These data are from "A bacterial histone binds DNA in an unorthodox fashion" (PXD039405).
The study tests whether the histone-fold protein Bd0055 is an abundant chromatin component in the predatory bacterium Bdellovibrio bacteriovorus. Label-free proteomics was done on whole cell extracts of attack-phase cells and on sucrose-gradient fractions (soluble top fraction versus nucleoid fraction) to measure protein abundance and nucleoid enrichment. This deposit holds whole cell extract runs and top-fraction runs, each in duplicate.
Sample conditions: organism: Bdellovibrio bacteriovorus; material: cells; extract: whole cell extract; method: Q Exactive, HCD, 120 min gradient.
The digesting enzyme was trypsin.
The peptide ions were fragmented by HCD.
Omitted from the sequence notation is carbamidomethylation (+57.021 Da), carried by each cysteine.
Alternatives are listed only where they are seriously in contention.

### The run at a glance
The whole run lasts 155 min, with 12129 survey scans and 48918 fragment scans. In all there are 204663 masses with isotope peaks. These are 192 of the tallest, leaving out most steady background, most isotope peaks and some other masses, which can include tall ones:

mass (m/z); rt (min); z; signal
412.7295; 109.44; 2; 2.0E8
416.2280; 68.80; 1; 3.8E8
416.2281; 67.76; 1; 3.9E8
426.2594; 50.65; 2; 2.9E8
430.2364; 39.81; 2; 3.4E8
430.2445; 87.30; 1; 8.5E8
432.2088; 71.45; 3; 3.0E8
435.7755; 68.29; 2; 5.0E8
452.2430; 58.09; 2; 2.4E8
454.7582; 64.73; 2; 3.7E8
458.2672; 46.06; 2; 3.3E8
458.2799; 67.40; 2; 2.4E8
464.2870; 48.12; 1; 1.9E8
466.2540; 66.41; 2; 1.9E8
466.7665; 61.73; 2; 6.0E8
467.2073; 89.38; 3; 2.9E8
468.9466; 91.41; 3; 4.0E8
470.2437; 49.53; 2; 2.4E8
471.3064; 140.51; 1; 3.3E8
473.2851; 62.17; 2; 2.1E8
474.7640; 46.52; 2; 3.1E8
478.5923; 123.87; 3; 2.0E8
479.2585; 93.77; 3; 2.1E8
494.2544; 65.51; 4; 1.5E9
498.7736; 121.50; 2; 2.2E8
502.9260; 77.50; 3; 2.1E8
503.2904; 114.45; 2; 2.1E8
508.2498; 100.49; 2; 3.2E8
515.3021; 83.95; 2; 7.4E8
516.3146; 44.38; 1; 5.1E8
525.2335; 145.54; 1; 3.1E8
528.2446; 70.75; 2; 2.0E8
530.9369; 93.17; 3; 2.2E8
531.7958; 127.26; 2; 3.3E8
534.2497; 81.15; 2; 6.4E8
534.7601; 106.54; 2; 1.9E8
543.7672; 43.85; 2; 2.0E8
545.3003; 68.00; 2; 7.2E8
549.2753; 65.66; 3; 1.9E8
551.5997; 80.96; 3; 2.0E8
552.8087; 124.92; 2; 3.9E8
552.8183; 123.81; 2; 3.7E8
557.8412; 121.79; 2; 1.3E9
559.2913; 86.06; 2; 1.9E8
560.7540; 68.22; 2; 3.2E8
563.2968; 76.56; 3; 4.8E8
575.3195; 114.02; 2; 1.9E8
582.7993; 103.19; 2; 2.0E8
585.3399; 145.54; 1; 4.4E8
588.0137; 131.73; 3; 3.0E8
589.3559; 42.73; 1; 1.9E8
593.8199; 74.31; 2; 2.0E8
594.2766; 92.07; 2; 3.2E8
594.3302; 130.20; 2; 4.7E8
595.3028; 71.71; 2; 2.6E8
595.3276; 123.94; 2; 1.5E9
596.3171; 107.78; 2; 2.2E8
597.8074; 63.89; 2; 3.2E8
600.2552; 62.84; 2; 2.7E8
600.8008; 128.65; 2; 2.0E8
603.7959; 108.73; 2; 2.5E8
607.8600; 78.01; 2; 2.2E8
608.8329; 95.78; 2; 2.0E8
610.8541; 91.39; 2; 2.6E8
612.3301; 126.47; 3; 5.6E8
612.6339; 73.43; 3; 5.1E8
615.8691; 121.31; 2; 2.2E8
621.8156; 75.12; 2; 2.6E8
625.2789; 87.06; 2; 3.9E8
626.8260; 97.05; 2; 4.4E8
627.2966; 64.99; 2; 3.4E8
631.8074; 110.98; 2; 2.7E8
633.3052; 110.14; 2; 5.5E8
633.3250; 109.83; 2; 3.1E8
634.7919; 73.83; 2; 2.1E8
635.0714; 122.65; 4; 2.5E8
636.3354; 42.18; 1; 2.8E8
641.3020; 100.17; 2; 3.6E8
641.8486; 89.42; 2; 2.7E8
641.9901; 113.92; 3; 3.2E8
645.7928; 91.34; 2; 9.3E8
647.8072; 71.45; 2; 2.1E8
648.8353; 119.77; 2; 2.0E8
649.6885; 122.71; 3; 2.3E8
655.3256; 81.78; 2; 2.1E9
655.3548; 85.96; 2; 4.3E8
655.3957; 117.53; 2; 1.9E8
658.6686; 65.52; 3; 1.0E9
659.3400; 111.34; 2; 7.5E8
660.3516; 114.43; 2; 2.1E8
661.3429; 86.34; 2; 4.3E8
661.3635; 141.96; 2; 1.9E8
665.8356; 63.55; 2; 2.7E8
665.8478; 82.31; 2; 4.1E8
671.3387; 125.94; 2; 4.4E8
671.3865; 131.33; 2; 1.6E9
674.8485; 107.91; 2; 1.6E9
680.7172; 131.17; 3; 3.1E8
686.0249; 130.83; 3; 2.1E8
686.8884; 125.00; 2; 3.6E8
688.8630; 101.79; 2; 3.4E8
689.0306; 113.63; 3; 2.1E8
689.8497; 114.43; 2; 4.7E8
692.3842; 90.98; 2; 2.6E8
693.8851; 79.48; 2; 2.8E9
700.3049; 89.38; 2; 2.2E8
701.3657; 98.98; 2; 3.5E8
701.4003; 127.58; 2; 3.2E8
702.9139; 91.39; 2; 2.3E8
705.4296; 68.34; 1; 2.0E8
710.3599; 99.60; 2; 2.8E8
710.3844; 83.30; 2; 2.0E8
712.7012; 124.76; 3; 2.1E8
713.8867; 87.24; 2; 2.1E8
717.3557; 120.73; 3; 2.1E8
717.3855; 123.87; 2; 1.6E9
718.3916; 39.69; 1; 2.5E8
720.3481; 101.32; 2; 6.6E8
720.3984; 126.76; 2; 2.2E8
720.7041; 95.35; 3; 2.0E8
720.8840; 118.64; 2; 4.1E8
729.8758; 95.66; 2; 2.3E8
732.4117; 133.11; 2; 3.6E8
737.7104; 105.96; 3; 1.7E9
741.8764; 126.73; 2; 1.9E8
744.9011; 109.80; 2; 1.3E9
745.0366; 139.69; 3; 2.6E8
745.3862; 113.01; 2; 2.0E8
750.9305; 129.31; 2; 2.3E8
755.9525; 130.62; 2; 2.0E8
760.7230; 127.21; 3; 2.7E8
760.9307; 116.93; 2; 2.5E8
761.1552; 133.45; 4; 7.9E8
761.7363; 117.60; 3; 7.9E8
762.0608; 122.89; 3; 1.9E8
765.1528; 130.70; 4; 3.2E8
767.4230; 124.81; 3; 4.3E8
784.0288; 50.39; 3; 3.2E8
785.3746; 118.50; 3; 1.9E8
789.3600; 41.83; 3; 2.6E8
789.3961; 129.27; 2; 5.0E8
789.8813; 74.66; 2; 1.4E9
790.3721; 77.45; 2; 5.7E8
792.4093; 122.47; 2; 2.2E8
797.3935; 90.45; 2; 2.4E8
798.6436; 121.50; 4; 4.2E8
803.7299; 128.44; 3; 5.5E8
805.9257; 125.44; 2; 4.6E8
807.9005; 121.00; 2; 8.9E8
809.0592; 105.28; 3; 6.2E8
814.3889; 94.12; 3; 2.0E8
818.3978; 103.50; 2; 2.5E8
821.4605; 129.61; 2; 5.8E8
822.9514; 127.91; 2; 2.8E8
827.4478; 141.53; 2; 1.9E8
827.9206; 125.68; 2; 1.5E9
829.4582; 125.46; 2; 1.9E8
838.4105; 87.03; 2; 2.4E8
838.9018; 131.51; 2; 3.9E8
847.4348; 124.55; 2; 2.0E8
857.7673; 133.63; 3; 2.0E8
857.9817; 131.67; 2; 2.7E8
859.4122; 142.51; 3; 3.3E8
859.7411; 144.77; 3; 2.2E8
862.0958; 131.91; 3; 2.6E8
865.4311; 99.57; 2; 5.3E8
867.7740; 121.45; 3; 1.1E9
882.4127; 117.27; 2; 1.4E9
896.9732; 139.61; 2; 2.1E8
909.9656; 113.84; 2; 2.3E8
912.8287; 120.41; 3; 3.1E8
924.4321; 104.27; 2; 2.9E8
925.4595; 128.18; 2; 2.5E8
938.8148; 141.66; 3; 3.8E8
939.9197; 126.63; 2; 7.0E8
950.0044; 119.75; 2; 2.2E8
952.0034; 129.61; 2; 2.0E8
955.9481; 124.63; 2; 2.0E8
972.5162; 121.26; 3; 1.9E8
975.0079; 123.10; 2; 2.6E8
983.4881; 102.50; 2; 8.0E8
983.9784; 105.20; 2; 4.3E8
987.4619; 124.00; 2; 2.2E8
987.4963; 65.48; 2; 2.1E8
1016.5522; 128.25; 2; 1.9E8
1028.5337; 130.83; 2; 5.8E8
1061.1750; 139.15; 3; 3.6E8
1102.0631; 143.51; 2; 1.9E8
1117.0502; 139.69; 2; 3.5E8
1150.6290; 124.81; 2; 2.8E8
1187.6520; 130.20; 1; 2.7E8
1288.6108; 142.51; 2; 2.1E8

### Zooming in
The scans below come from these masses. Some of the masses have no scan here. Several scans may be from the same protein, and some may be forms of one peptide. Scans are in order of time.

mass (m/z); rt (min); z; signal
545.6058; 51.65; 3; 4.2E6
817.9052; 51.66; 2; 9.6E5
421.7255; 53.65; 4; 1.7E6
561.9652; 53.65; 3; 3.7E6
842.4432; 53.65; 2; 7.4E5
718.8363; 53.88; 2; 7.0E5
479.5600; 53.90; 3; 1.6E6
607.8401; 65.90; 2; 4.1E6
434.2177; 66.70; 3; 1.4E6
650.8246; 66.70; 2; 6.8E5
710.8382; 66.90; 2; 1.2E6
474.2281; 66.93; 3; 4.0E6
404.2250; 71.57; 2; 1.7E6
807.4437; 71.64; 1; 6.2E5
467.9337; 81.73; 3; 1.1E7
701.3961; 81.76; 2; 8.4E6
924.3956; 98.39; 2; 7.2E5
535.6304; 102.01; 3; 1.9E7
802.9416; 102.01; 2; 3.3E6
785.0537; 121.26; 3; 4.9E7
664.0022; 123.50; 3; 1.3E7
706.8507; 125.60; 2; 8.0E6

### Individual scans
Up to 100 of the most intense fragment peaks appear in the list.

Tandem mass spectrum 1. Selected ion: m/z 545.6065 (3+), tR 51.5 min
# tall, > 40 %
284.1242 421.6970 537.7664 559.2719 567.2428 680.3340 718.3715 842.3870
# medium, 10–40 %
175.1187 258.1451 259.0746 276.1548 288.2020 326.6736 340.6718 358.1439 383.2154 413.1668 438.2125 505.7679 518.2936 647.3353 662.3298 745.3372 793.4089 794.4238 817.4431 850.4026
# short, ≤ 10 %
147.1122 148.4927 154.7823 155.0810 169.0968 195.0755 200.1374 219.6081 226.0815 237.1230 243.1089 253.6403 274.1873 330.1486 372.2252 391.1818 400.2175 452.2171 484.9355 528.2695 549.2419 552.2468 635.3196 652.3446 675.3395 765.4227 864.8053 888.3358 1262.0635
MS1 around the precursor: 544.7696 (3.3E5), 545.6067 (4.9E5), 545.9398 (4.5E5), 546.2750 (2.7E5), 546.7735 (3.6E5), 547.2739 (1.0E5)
Top hit: HKGDELIPGEPADEK 99%
Source protein: 3-methyl-2-oxobutanoate dehydrogenase (2-methylpropanoyl-transferring) (Bd0974, Q6MP89)
Annotated peaks: y8 (842.3870), b6 (680.3340), y5 (559.2719), internal PGE (284.1242), y8++ (421.6970), internal PGEPAD (567.2428), b7 (793.4089), y7 (745.3372), y2 (276.1548), internal EPAD (413.1668), b6++ (340.6718), y2-H2O (258.1451), b4 (438.2125), b6-H2O (662.3298), internal PG (155.0810), a7 (765.4227), y3 (391.1818), y1 (147.1122), a6 (652.3446), b5-H2O (549.2419), b4++ (219.6081), internal PA (169.0968)

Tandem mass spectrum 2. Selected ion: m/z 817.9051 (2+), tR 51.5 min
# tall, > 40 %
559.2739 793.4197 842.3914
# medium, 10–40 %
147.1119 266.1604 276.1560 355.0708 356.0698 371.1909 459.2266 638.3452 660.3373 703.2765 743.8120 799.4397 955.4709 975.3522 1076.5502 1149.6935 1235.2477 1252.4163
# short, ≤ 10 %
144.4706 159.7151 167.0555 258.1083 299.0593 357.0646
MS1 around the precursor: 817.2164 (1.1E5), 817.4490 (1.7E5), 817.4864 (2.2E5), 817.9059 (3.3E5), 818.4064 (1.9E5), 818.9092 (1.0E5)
Same neutral mass as scan 1, at another charge and at about the same time. Recurring here: scan 1's b7, y1, y2, y5 and y8.
Top hit: HKGDELIPGEPADEK 90%
Source protein: 3-methyl-2-oxobutanoate dehydrogenase (2-methylpropanoyl-transferring) (Bd0974, Q6MP89)
Annotated peaks: y8 (842.3914), y5 (559.2739), b7 (793.4197), b10 (1076.5502), b2 (266.1604), y2 (276.1560), y9 (955.4709), y1 (147.1119)

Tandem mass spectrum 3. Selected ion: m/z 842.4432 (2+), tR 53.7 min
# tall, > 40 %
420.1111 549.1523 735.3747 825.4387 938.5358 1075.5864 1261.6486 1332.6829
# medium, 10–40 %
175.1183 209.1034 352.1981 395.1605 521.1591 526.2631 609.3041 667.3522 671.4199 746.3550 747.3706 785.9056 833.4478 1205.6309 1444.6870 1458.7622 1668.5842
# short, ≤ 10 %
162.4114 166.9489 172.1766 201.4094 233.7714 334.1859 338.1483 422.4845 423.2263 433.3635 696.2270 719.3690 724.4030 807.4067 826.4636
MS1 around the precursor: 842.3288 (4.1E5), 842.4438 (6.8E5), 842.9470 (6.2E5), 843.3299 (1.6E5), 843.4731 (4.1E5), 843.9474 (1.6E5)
Top hit: ITHAGEHITVVTYSR 99%
Source protein: 3-methyl-2-oxobutanoate dehydrogenase (2-methylpropanoyl-transferring) (Bd0974, Q6MP89)
Annotated peaks: y11 (1261.6486), y13++ (735.3747), y7 (825.4387), y12 (1332.6829), y8 (938.5358), y9 (1075.5864), y14++ (785.9056), b3 (352.1981), b7 (746.3550), internal HA (209.1034), y4 (526.2631), prec-H2O++ (833.4478), b6 (609.3041), y1 (175.1183), y6 (724.4030), b3-H2O (334.1859)

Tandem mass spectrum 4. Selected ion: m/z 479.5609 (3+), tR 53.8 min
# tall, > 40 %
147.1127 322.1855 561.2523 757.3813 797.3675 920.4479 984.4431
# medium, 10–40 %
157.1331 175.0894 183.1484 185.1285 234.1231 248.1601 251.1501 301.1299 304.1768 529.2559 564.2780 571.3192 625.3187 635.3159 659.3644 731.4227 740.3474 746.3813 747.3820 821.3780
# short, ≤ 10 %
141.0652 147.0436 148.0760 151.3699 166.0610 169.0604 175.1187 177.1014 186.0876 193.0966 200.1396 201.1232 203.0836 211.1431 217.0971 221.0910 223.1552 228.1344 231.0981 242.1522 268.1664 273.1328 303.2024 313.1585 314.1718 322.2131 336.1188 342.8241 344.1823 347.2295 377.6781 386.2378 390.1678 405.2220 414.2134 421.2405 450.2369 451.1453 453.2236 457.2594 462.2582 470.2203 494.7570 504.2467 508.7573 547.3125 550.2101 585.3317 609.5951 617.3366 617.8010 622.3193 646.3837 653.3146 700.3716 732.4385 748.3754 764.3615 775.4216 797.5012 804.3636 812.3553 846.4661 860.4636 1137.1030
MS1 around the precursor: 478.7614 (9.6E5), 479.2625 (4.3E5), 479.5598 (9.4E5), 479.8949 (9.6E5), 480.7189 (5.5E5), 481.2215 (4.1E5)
Top hit: MALHYGEANM[+15.9949]GVK 99%
Source protein: 3-methyl-2-oxobutanoate dehydrogenase (2-methylpropanoyl-transferring) (Bd0974, Q6MP89)
Annotated peaks: y9-CH4SO (920.4479), internal ALH (322.1855), y1 (147.1127), y10++ (561.2523), y8-CH4SO (757.3813), y9 (984.4431), y8 (821.3780), y10-CH4SO++ (529.2559), a2 (175.0894), y6-CH4SO (571.3192), y6 (635.3159), y5 (564.2780), y4 (450.2369), y8-NH3 (804.3636), b2 (203.0836), internal LHY (414.2134), y7 (764.3615), b4 (453.2236), y12++ (653.3146), y11++ (617.8010), y4-CH4SO (386.2378), y3 (303.2024)

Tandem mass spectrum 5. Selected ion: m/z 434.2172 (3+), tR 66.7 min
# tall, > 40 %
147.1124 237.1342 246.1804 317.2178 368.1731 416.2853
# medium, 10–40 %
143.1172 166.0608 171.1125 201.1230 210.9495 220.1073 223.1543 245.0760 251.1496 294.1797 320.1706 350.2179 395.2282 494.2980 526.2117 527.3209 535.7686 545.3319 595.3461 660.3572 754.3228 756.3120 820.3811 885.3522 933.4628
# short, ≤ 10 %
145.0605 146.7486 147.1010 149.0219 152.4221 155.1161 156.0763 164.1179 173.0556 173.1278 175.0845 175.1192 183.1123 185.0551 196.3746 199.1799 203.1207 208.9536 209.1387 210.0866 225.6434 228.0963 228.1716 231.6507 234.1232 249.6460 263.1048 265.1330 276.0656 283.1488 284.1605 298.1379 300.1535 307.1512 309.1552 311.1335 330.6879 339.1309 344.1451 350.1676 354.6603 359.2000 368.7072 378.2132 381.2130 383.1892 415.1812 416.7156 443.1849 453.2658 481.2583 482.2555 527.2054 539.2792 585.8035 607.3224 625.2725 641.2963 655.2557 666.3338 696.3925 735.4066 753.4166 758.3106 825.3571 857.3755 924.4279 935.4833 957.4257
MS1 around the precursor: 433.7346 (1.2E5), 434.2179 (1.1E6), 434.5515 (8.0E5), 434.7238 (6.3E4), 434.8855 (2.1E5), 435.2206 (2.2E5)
Top hit: MVHLCDEVAVK 99%
Source protein: 3-methyl-2-oxobutanoate dehydrogenase (2-methylpropanoyl-transferring) (Bd0974, Q6MP89)
Annotated peaks: y1 (147.1124), y3 (317.2178), b3 (368.1731), internal VH (237.1342), y2 (246.1804), y4 (416.2853), b7 (885.3522), y8 (933.4628), b6 (756.3120), internal HL (251.1496), y9++ (535.7686), internal VA (171.1125), y6 (660.3572), y7 (820.3811), internal VHL (350.2179), y5-H2O (527.3209), internal VA-CO (143.1172), internal DE (245.0760), y5 (545.3319), internal HL-CO (223.1543), internal DEVA (415.1812), b4 (481.2583), a2 (203.1207), internal DEV (344.1451), b5 (641.2963), y6++ (330.6879), internal VH-CO (209.1387), a4 (453.2658), internal EVA (300.1535), b3-H2O (350.1676), internal CD (276.0656), b7++ (443.1849), y2-H2O (228.1716)

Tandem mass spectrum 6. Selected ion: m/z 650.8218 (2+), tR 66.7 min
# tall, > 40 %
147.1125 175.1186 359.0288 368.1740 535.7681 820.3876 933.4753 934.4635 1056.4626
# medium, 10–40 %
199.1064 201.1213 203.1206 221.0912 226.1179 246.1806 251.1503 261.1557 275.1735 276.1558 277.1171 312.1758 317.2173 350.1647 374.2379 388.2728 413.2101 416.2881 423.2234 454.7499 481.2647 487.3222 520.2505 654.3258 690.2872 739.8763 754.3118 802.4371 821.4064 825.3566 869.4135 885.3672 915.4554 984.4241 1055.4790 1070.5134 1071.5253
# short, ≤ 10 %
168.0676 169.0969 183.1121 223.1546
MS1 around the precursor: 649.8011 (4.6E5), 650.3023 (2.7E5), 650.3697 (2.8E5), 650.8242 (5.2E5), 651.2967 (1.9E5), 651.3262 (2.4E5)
The same neutral mass as scan 5, in a different charge state and at about the same time. Recurring here: that scan's b7, y1, y2, y3, y4, y7, y8 and y9++.
Top hit: MVHLCDEVAVK 99%
Source protein: 3-methyl-2-oxobutanoate dehydrogenase (2-methylpropanoyl-transferring) (Bd0974, Q6MP89)
Annotated peaks: b3 (368.1740), y9++ (535.7681), y1 (147.1125), y8 (933.4753), y7 (820.3876), a2 (203.1206), b7 (885.3672), b8 (984.4241), internal HL (251.1503), b9 (1055.4790), y3 (317.2173), y9 isotope (1071.5253), y4 (416.2881), y2 (246.1806), y9 (1070.5134), y8-H2O (915.4554), b4 (481.2647), b3-H2O (350.1647), internal HL-CO (223.1546)

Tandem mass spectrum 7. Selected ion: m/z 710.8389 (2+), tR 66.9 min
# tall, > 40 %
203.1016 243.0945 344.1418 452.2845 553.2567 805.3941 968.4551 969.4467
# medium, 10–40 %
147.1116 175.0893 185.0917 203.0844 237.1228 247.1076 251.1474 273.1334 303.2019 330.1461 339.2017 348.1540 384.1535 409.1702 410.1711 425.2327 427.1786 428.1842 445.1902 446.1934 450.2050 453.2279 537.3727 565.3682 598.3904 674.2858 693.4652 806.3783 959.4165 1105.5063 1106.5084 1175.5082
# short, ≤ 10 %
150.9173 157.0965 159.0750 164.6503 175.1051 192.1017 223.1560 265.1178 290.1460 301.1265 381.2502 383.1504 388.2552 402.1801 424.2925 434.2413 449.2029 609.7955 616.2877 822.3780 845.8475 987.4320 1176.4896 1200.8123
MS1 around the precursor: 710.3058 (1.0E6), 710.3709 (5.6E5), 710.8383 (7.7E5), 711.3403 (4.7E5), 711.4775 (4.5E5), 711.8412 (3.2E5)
Against scan 4, the neutral mass is about 16.00 Da lighter. Recurring here: that scan's b2, b4, y1 and y3. Shifted by that mass, divided by the ion's charge: scan 4's y4 to 434.2413, y8 to 805.3941, y9 to 968.4551, y10++ to 553.2567, y11++ to 609.7955.
Top hit: MALHYGEANMGVK 99%
Source protein: 3-methyl-2-oxobutanoate dehydrogenase (2-methylpropanoyl-transferring) (Bd0974, Q6MP89)
Annotated peaks: y9 (968.4551), y10++ (553.2567), y8 (805.3941), y10 isotope (1106.5084), y10 (1105.5063), b4 (453.2279), y1 (147.1116), b2 (203.0844), a2 (175.0893), y3 (303.2019), a4 (425.2327), b11 (1175.5082), b9 (987.4320), b5 (616.2877), y4 (434.2413), y11++ (609.7955), internal NMGV (402.1801)

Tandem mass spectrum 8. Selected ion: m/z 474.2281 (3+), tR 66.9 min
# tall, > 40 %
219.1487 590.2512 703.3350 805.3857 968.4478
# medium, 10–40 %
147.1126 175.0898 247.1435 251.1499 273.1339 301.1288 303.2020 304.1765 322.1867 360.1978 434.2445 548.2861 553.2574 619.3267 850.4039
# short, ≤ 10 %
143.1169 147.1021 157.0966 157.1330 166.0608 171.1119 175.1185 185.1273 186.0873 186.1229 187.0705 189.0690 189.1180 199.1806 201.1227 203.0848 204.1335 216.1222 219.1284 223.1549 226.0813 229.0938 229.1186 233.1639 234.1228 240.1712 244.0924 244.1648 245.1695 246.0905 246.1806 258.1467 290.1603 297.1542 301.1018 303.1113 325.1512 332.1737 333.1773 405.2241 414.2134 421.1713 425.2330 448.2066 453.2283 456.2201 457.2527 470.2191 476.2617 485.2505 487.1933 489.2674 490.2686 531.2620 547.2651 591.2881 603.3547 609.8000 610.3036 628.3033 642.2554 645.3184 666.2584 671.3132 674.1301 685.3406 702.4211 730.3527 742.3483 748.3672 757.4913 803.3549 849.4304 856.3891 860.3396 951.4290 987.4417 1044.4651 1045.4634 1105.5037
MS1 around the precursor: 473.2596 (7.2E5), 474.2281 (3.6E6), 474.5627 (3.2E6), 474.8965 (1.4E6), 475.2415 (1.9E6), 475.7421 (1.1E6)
The same neutral mass as scan 7, at another charge and at about the same time. Recurring here: that scan's y1, y3, y4, y8, y9, y10, y10++ and y11++.
Top hit: MALHYGEANMGVK 99%
Source protein: 3-methyl-2-oxobutanoate dehydrogenase (2-methylpropanoyl-transferring) (Bd0974, Q6MP89)
Annotated peaks: y8 (805.3857), y9 (968.4478), internal ALH (322.1867), y10++ (553.2574), y1 (147.1126), y3 (303.2020), y6 (619.3267), a2 (175.0898), y4 (434.2445), y5 (548.2861), y12++ (645.3184), y7 (748.3672), y2 (246.1806), b4 (453.2283), b9 (987.4417), b2 (203.0848), y9-NH3 (951.4290), y10 (1105.5037), internal ALHY (485.2505), a4 (425.2330), internal HYGE (487.1933), y11++ isotope (610.3036), y5-NH3 (531.2620), internal LHY (414.2134), internal NMG (303.1113), y11++ (609.8000), y7-H2O (730.3527), internal YGEA (421.1713)

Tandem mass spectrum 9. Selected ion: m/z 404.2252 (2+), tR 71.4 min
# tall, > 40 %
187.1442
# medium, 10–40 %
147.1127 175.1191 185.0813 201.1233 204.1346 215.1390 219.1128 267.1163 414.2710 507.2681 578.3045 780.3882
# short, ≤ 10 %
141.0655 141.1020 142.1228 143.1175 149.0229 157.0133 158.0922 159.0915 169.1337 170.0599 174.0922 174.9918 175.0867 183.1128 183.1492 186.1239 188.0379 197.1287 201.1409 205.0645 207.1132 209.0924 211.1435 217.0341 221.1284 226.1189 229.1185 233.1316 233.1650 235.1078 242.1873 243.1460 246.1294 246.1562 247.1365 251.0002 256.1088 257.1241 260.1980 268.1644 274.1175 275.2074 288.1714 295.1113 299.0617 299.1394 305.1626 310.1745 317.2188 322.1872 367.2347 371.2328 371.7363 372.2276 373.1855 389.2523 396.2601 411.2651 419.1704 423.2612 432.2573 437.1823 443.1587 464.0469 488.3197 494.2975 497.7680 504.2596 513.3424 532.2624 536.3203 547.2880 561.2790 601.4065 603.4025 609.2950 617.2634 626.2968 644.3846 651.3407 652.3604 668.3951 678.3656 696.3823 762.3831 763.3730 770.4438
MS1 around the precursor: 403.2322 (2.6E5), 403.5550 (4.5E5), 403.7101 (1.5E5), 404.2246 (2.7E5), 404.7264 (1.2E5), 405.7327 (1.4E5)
Top hit: YMVPIGK 90%
Source protein: 3-methyl-2-oxobutanoate dehydrogenase (2-methylpropanoyl-transferring) (Bd0974, Q6MP89)
Annotated peaks: y4 (414.2710), a2 (267.1163), y1 (147.1127), y2 (204.1346), y5 (513.3424), y3 (317.2188), b2 (295.1113), y2-H2O (186.1239), y6 (644.3846), y4-H2O (396.2601)

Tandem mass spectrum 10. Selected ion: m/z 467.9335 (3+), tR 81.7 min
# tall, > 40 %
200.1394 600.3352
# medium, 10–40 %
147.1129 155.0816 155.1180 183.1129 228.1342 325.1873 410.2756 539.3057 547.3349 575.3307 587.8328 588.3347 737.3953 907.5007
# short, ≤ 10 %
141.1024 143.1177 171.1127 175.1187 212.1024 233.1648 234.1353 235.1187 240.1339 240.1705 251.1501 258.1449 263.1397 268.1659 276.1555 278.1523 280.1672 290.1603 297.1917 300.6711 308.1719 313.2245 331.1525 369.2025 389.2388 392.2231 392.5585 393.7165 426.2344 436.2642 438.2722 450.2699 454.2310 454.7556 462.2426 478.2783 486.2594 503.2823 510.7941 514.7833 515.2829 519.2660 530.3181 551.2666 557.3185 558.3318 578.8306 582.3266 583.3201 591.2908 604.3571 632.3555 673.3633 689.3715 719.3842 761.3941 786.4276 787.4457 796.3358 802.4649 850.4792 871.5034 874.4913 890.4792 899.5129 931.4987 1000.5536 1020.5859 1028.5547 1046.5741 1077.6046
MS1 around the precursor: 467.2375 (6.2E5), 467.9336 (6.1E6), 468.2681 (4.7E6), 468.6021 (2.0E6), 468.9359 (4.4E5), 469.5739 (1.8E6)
Top hit: NLPGIGLHPNLEK 99%
Source protein: 3-methyl-2-oxobutanoate dehydrogenase (2-methylpropanoyl-transferring) (Bd0974, Q6MP89)
Annotated peaks: a2 (200.1394), y5 (600.3352), internal PG (155.0816), y11++ isotope (588.3347), y11++ (587.8328), b3 (325.1873), internal PGIGLH (575.3307), y8 (907.5007), b2 (228.1342), y6 (737.3953), y10++ (539.3057), y1 (147.1129), y10 (1077.6046), y11+++ isotope (392.5585), internal PNLE (454.2310), internal PN (212.1024), y11+++ (392.2231), internal PGIGL (438.2722), y4 (503.2823), y6-H2O (719.3842), y2-H2O (258.1449), internal LPG (268.1659), y2 (276.1555), y9++ (510.7941), a3 (297.1917), y9 (1020.5859), internal GI-CO (143.1177), internal GLH (308.1719), y5++ (300.6711), y3 (389.2388), b9 (899.5129), y7 (850.4792), y6++ (369.2025), y5-H2O (582.3266), internal HP (235.1187), y11-H2O++ (578.8306), b8 (802.4649), internal LH (251.1501), y4-NH3 (486.2594), internal LHPN (462.2426), y8-NH3 (890.4792), internal GI (171.1127)

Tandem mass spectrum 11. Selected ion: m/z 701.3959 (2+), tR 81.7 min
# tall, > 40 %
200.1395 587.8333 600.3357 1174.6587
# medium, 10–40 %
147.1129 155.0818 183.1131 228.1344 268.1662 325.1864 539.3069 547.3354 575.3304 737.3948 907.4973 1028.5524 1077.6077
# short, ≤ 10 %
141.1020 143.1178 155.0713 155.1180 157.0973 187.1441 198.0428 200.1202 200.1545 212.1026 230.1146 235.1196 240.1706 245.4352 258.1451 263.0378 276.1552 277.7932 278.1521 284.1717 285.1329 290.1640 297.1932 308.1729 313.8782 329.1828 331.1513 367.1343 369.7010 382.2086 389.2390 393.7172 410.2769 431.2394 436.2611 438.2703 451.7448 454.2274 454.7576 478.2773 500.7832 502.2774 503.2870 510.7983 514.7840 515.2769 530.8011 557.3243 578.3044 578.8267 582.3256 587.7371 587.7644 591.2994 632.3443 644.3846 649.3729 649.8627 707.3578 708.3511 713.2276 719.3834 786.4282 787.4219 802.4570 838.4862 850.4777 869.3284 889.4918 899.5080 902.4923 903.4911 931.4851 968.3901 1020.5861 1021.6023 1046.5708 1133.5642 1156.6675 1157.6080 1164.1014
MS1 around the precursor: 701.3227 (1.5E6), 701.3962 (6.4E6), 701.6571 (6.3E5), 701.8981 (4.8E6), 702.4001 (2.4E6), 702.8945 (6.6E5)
The same neutral mass as scan 10, at another charge and at about the same time. Recurring here: that scan's y6, y7, y8, y9, y9++, y10, y10++ and y11++.
Top hit: NLPGIGLHPNLEK 99%
Source protein: 3-methyl-2-oxobutanoate dehydrogenase (2-methylpropanoyl-transferring) (Bd0974, Q6MP89)
Annotated peaks: y11++ (587.8333), a2 (200.1395), y11 (1174.6587), y5 (600.3357), internal PGIGLH (575.3304), y8 (907.4973), internal PG (155.0818), y6 (737.3948), y10 (1077.6077), b3 (325.1864), b2 (228.1344), y1 (147.1129), internal LPG (268.1662), y10++ (539.3069), y9 (1020.5861), internal PGIGL (438.2703), internal PNLE (454.2274), y9++ (510.7983), y11-H2O++ (578.8267), b9 (899.5080), y2-H2O (258.1451), y6-H2O (719.3834), y4 (503.2870), y2 (276.1552), internal PN (212.1026), b8 (802.4570), y7 (850.4777), y3 (389.2390), internal GLH (308.1729), a3 (297.1932), b4 (382.2086), y8-H2O (889.4918), y5-H2O (582.3256), internal HP (235.1196), y9-NH3++ (502.2774)

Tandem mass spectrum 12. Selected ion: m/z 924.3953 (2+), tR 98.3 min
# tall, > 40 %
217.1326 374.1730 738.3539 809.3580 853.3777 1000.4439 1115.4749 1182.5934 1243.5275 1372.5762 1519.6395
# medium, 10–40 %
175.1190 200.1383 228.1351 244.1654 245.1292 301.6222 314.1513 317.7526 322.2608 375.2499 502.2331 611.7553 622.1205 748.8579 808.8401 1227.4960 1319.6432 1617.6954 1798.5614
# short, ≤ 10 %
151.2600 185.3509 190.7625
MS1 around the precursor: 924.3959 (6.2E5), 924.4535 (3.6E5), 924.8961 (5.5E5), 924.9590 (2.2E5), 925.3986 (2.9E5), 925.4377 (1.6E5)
Top hit: GSSPFEQDFDSQNYAR 99%
Source protein: Uncharacterized protein (Bd0551, Q6MQC4)
Annotated peaks: y6 (738.3539), y9 (1115.4749), y10 (1243.5275), y7 (853.3777), y8 (1000.4439), y12 (1519.6395), y11 (1372.5762), internal PF-CO (217.1326), internal PFE (374.1730), y13++ (808.8401), y1 (175.1190), internal PF (245.1292)

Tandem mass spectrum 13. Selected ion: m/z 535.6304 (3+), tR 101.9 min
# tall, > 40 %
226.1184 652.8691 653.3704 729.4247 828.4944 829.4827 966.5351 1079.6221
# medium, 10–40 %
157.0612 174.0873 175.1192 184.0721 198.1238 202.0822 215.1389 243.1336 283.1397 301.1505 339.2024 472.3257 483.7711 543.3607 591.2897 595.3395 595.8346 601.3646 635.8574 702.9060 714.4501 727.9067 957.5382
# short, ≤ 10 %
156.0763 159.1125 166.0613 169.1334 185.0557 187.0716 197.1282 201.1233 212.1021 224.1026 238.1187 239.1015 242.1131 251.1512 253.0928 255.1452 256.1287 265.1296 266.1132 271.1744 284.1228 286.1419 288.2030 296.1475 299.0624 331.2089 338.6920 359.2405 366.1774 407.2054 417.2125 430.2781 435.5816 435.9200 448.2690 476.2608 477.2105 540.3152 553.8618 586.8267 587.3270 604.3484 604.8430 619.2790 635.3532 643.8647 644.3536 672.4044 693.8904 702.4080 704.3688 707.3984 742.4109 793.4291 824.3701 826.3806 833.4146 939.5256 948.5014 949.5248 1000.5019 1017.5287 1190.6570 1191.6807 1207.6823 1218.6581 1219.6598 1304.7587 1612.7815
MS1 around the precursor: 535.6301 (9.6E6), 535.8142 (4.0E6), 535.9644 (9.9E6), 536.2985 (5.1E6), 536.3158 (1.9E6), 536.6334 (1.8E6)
Top hit: NSVPQIHDIELAIR 70%; else NSVPQLHDIEIAIR 25%
Source protein: 3-methyl-2-oxobutanoate dehydrogenase (2-methylpropanoyl-transferring) (Bd0974, Q6MP89)
Annotated peaks (top candidate): y11++ isotope (653.3704), y11++ (652.8691), y7 (829.4827), y8 (966.5351), internal PQ (226.1184), y9 (1079.6221), y6 (714.4501), b2 (202.0822), y8++ (483.7711), b3-H2O (283.1397), a2 (174.0873), y5 (601.3646), internal PQI (339.2024), y1 (175.1192), y10-NH3++ (595.8346), b3 (301.1505), y4 (472.3257), internal PQIHD (591.2897), b2-H2O (184.0721), y10-H2O++ (595.3395), internal PQ-CO (198.1238), y12++ isotope (702.9060), y9++ (540.3152), y3 (359.2405), y12++ (702.4080), y10 (1207.6823), b3-NH3 (284.1228), internal PQIH (476.2608), internal IHD (366.1774), internal IH (251.1512), y11+++ (435.5816), internal VP-CO (169.1334), y2 (288.2030), y12-NH3++ (693.8904), internal PQIHDI (704.3688), internal HD (253.0928), b2-NH3 (185.0557), internal VP (197.1282), y11-H2O++ (643.8647), y11-NH3++ (644.3536), y10-NH3 (1190.6570), y10++ (604.3484), y2-NH3 (271.1744)
Likely also present: IEVGELVGVR (2+, m/z 535.81): b2 (243.1336), y3 (331.2089), y4 (430.2781), y5 (543.3607), y6 (672.4044), y7 (729.4247), y8 (828.4944), y9 (957.5382)

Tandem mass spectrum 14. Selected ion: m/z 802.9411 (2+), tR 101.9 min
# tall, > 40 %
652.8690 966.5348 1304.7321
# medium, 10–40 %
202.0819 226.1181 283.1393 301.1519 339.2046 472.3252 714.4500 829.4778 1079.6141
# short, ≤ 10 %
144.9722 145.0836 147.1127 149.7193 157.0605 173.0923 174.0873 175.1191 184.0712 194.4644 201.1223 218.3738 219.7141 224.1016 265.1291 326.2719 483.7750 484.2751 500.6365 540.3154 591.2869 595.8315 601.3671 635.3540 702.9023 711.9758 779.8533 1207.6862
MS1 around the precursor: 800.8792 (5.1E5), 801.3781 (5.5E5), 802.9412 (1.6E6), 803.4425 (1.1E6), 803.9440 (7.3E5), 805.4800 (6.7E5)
Top hit: NSVPQIHDIELAIR 70%; else NSVPQLHDIEIAIR 25%
Source protein: 3-methyl-2-oxobutanoate dehydrogenase (2-methylpropanoyl-transferring) (Bd0974, Q6MP89)
Annotated peaks (top candidate): y11 (1304.7321), y11++ (652.8690), y8 (966.5348), internal PQ (226.1181), y9 (1079.6141), b3-H2O (283.1393), b2 (202.0819), y6 (714.4500), y7 (829.4778), b3 (301.1519), internal PQI (339.2046), y4 (472.3252), y1 (175.1191), a2 (174.0873), b2-H2O (184.0712), y10 (1207.6862), y9++ (540.3154), internal PQIHD (591.2869), y5 (601.3671), y8++ (483.7750), y10-NH3++ (595.8315)

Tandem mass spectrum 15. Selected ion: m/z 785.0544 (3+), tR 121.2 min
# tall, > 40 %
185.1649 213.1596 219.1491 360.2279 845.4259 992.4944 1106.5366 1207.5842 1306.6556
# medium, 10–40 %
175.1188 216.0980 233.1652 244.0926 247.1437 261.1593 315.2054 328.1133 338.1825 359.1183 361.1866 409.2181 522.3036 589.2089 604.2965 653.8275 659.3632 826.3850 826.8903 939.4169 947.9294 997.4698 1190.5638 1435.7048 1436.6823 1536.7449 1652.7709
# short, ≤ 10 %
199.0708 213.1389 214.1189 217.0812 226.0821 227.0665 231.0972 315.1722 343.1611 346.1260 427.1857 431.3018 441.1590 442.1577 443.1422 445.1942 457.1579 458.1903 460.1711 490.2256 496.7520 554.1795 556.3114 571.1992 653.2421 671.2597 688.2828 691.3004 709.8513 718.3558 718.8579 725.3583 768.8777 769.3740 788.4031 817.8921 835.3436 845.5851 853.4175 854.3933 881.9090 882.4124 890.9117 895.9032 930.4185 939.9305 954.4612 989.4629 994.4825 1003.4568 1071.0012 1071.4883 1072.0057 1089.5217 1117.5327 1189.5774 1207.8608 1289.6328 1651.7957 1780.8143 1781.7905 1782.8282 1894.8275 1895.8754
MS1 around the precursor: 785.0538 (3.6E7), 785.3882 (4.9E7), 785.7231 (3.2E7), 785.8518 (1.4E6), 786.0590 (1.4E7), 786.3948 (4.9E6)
Top hit: VLFVNEDTEVTNFGEHLAYR 99%
Source protein: 3-methyl-2-oxobutanoate dehydrogenase (2-methylpropanoyl-transferring) (Bd0974, Q6MP89)
Annotated peaks: y10 (1207.5842), b2 (213.1596), a2 (185.1649), y7 (845.4259), internal FV-CO (219.1491), y9 (1106.5366), y8 (992.4944), y11 (1306.6556), b3 (360.2279), y5 (659.3632), y3 (409.2181), internal NE (244.0926), y16++ (947.9294), y4 (522.3036), internal FV (247.1437), y10++ (604.2965), y2 (338.1825), internal NED (359.1183), y14++ isotope (826.8903), y1 (175.1188), y13 (1536.7449), internal LF (261.1593), y14++ (826.3850), y12 (1435.7048), y16-NH3++ (939.4169), y17++ (997.4698), internal FVN (361.1866), y11++ (653.8275), internal TN (216.0980), internal EDT-H2O (328.1133), internal LF-CO (233.1652), y10-NH3 (1190.5638), y13++ isotope (769.3740), internal NEDT (460.1711), internal VN (214.1189), y15-H2O++ isotope (882.4124), internal EDT (346.1260), internal DT-H2O (199.0708), internal NE-H2O (226.0821), y8++ (496.7520), internal TE (231.0972), y15-H2O++ (881.9090), y13++ (768.8777), y15 (1780.8143), y18++ (1071.0012), y15++ (890.9117), internal DT (217.0812), y6 (788.4031), y12++ (718.3558), y10-H2O (1189.5774), internal VNE (343.1611), y11-NH3 (1289.6328), y9-NH3 (1089.5217), b5-NH3 (556.3114), internal DTEV (445.1942), internal VNED (458.1903)

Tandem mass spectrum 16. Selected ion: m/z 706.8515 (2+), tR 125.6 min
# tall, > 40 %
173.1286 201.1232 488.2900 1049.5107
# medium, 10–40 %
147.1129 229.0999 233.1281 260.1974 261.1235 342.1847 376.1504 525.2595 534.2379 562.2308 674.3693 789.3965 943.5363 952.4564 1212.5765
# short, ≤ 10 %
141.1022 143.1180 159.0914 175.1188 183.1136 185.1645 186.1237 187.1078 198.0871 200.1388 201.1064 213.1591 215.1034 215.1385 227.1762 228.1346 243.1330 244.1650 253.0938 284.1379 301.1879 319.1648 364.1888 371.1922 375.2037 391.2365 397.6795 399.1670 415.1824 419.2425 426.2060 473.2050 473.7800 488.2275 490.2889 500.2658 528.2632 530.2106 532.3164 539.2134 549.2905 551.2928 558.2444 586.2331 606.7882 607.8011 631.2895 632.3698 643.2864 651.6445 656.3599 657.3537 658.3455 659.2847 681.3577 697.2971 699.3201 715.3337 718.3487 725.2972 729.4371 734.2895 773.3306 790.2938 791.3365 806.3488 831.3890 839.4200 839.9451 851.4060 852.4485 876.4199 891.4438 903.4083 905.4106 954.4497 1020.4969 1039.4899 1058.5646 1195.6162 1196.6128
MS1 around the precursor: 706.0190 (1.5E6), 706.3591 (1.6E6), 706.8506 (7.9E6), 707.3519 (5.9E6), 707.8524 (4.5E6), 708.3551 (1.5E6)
Top hit: SIYPYDWPMIK 99%
Source protein: 3-methyl-2-oxobutanoate dehydrogenase (2-methylpropanoyl-transferring) (Bd0974, Q6MP89)
Annotated peaks: a2 (173.1286), y4 (488.2900), y8 (1049.5107), b2 (201.1232), y5 (674.3693), y8++ (525.2595), internal PYD (376.1504), y7 (952.4564), internal YP-CO (233.1281), y6 (789.3965), internal PM (229.0999), internal PYDW (562.2308), internal YP (261.1235), y1 (147.1129), y2 (260.1974), y9 (1212.5765), internal PMI (342.1847), y9++ (606.7882), internal PYDWP (659.2847), internal WPM (415.1824), imm W (159.0914), internal PM-CO (201.1064), y3 (391.2365), b3 (364.1888), internal DWPM (530.2106), internal YPYD (539.2134), internal WPMI (528.2632), internal DWP (399.1670), b2-H2O (183.1136), internal WP (284.1379)

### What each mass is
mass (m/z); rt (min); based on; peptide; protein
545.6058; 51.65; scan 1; HKGDELIPGEPADEK; 3-methyl-2-oxobutanoate dehydrogenase (2-methylpropanoyl-transferring) (Q6MP89)
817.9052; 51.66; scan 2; HKGDELIPGEPADEK; 3-methyl-2-oxobutanoate dehydrogenase (2-methylpropanoyl-transferring) (Q6MP89)
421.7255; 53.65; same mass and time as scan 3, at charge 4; ITHAGEHITVVTYSR; 3-methyl-2-oxobutanoate dehydrogenase (2-methylpropanoyl-transferring) (Q6MP89)
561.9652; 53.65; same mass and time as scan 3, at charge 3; ITHAGEHITVVTYSR; 3-methyl-2-oxobutanoate dehydrogenase (2-methylpropanoyl-transferring) (Q6MP89)
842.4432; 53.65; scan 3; ITHAGEHITVVTYSR; 3-methyl-2-oxobutanoate dehydrogenase (2-methylpropanoyl-transferring) (Q6MP89)
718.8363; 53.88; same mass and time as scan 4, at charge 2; MALHYGEANM[+15.9949]GVK; 3-methyl-2-oxobutanoate dehydrogenase (2-methylpropanoyl-transferring) (Q6MP89)
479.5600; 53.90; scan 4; MALHYGEANM[+15.9949]GVK; 3-methyl-2-oxobutanoate dehydrogenase (2-methylpropanoyl-transferring) (Q6MP89)
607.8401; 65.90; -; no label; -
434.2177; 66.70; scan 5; MVHLCDEVAVK; 3-methyl-2-oxobutanoate dehydrogenase (2-methylpropanoyl-transferring) (Q6MP89)
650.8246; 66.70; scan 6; MVHLCDEVAVK; 3-methyl-2-oxobutanoate dehydrogenase (2-methylpropanoyl-transferring) (Q6MP89)
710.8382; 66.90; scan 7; MALHYGEANMGVK; 3-methyl-2-oxobutanoate dehydrogenase (2-methylpropanoyl-transferring) (Q6MP89)
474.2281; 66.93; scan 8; MALHYGEANMGVK; 3-methyl-2-oxobutanoate dehydrogenase (2-methylpropanoyl-transferring) (Q6MP89)
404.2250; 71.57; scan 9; YMVPIGK; 3-methyl-2-oxobutanoate dehydrogenase (2-methylpropanoyl-transferring) (Q6MP89)
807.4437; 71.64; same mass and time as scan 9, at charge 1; YMVPIGK; 3-methyl-2-oxobutanoate dehydrogenase (2-methylpropanoyl-transferring) (Q6MP89)
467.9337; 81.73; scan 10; NLPGIGLHPNLEK; 3-methyl-2-oxobutanoate dehydrogenase (2-methylpropanoyl-transferring) (Q6MP89)
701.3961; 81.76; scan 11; NLPGIGLHPNLEK; 3-methyl-2-oxobutanoate dehydrogenase (2-methylpropanoyl-transferring) (Q6MP89)
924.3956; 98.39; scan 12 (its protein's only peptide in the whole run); GSSPFEQDFDSQNYAR; Uncharacterized protein (Q6MQC4) (rests on one peptide)
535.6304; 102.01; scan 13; NSVPQIHDIELAIR (I or L uncertain); 3-methyl-2-oxobutanoate dehydrogenase (2-methylpropanoyl-transferring) (Q6MP89)
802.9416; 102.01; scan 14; NSVPQIHDIELAIR (I or L uncertain); 3-methyl-2-oxobutanoate dehydrogenase (2-methylpropanoyl-transferring) (Q6MP89)
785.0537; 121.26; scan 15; VLFVNEDTEVTNFGEHLAYR; 3-methyl-2-oxobutanoate dehydrogenase (2-methylpropanoyl-transferring) (Q6MP89)
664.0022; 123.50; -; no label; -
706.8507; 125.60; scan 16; SIYPYDWPMIK; 3-methyl-2-oxobutanoate dehydrogenase (2-methylpropanoyl-transferring) (Q6MP89)

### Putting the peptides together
- Scans 1, 2, 3, 4, 5, 6, 7, 8, 9, 10, 11, 13, 14, 15 and 16: 9 peptides of 3-methyl-2-oxobutanoate dehydrogenase (2-methylpropanoyl-transferring) (Bd0974, Q6MP89). These scans cover residues 10-22, 171-185, 211-217, 220-245, 260-270, 279-298 and 318-344 of its 351 residues.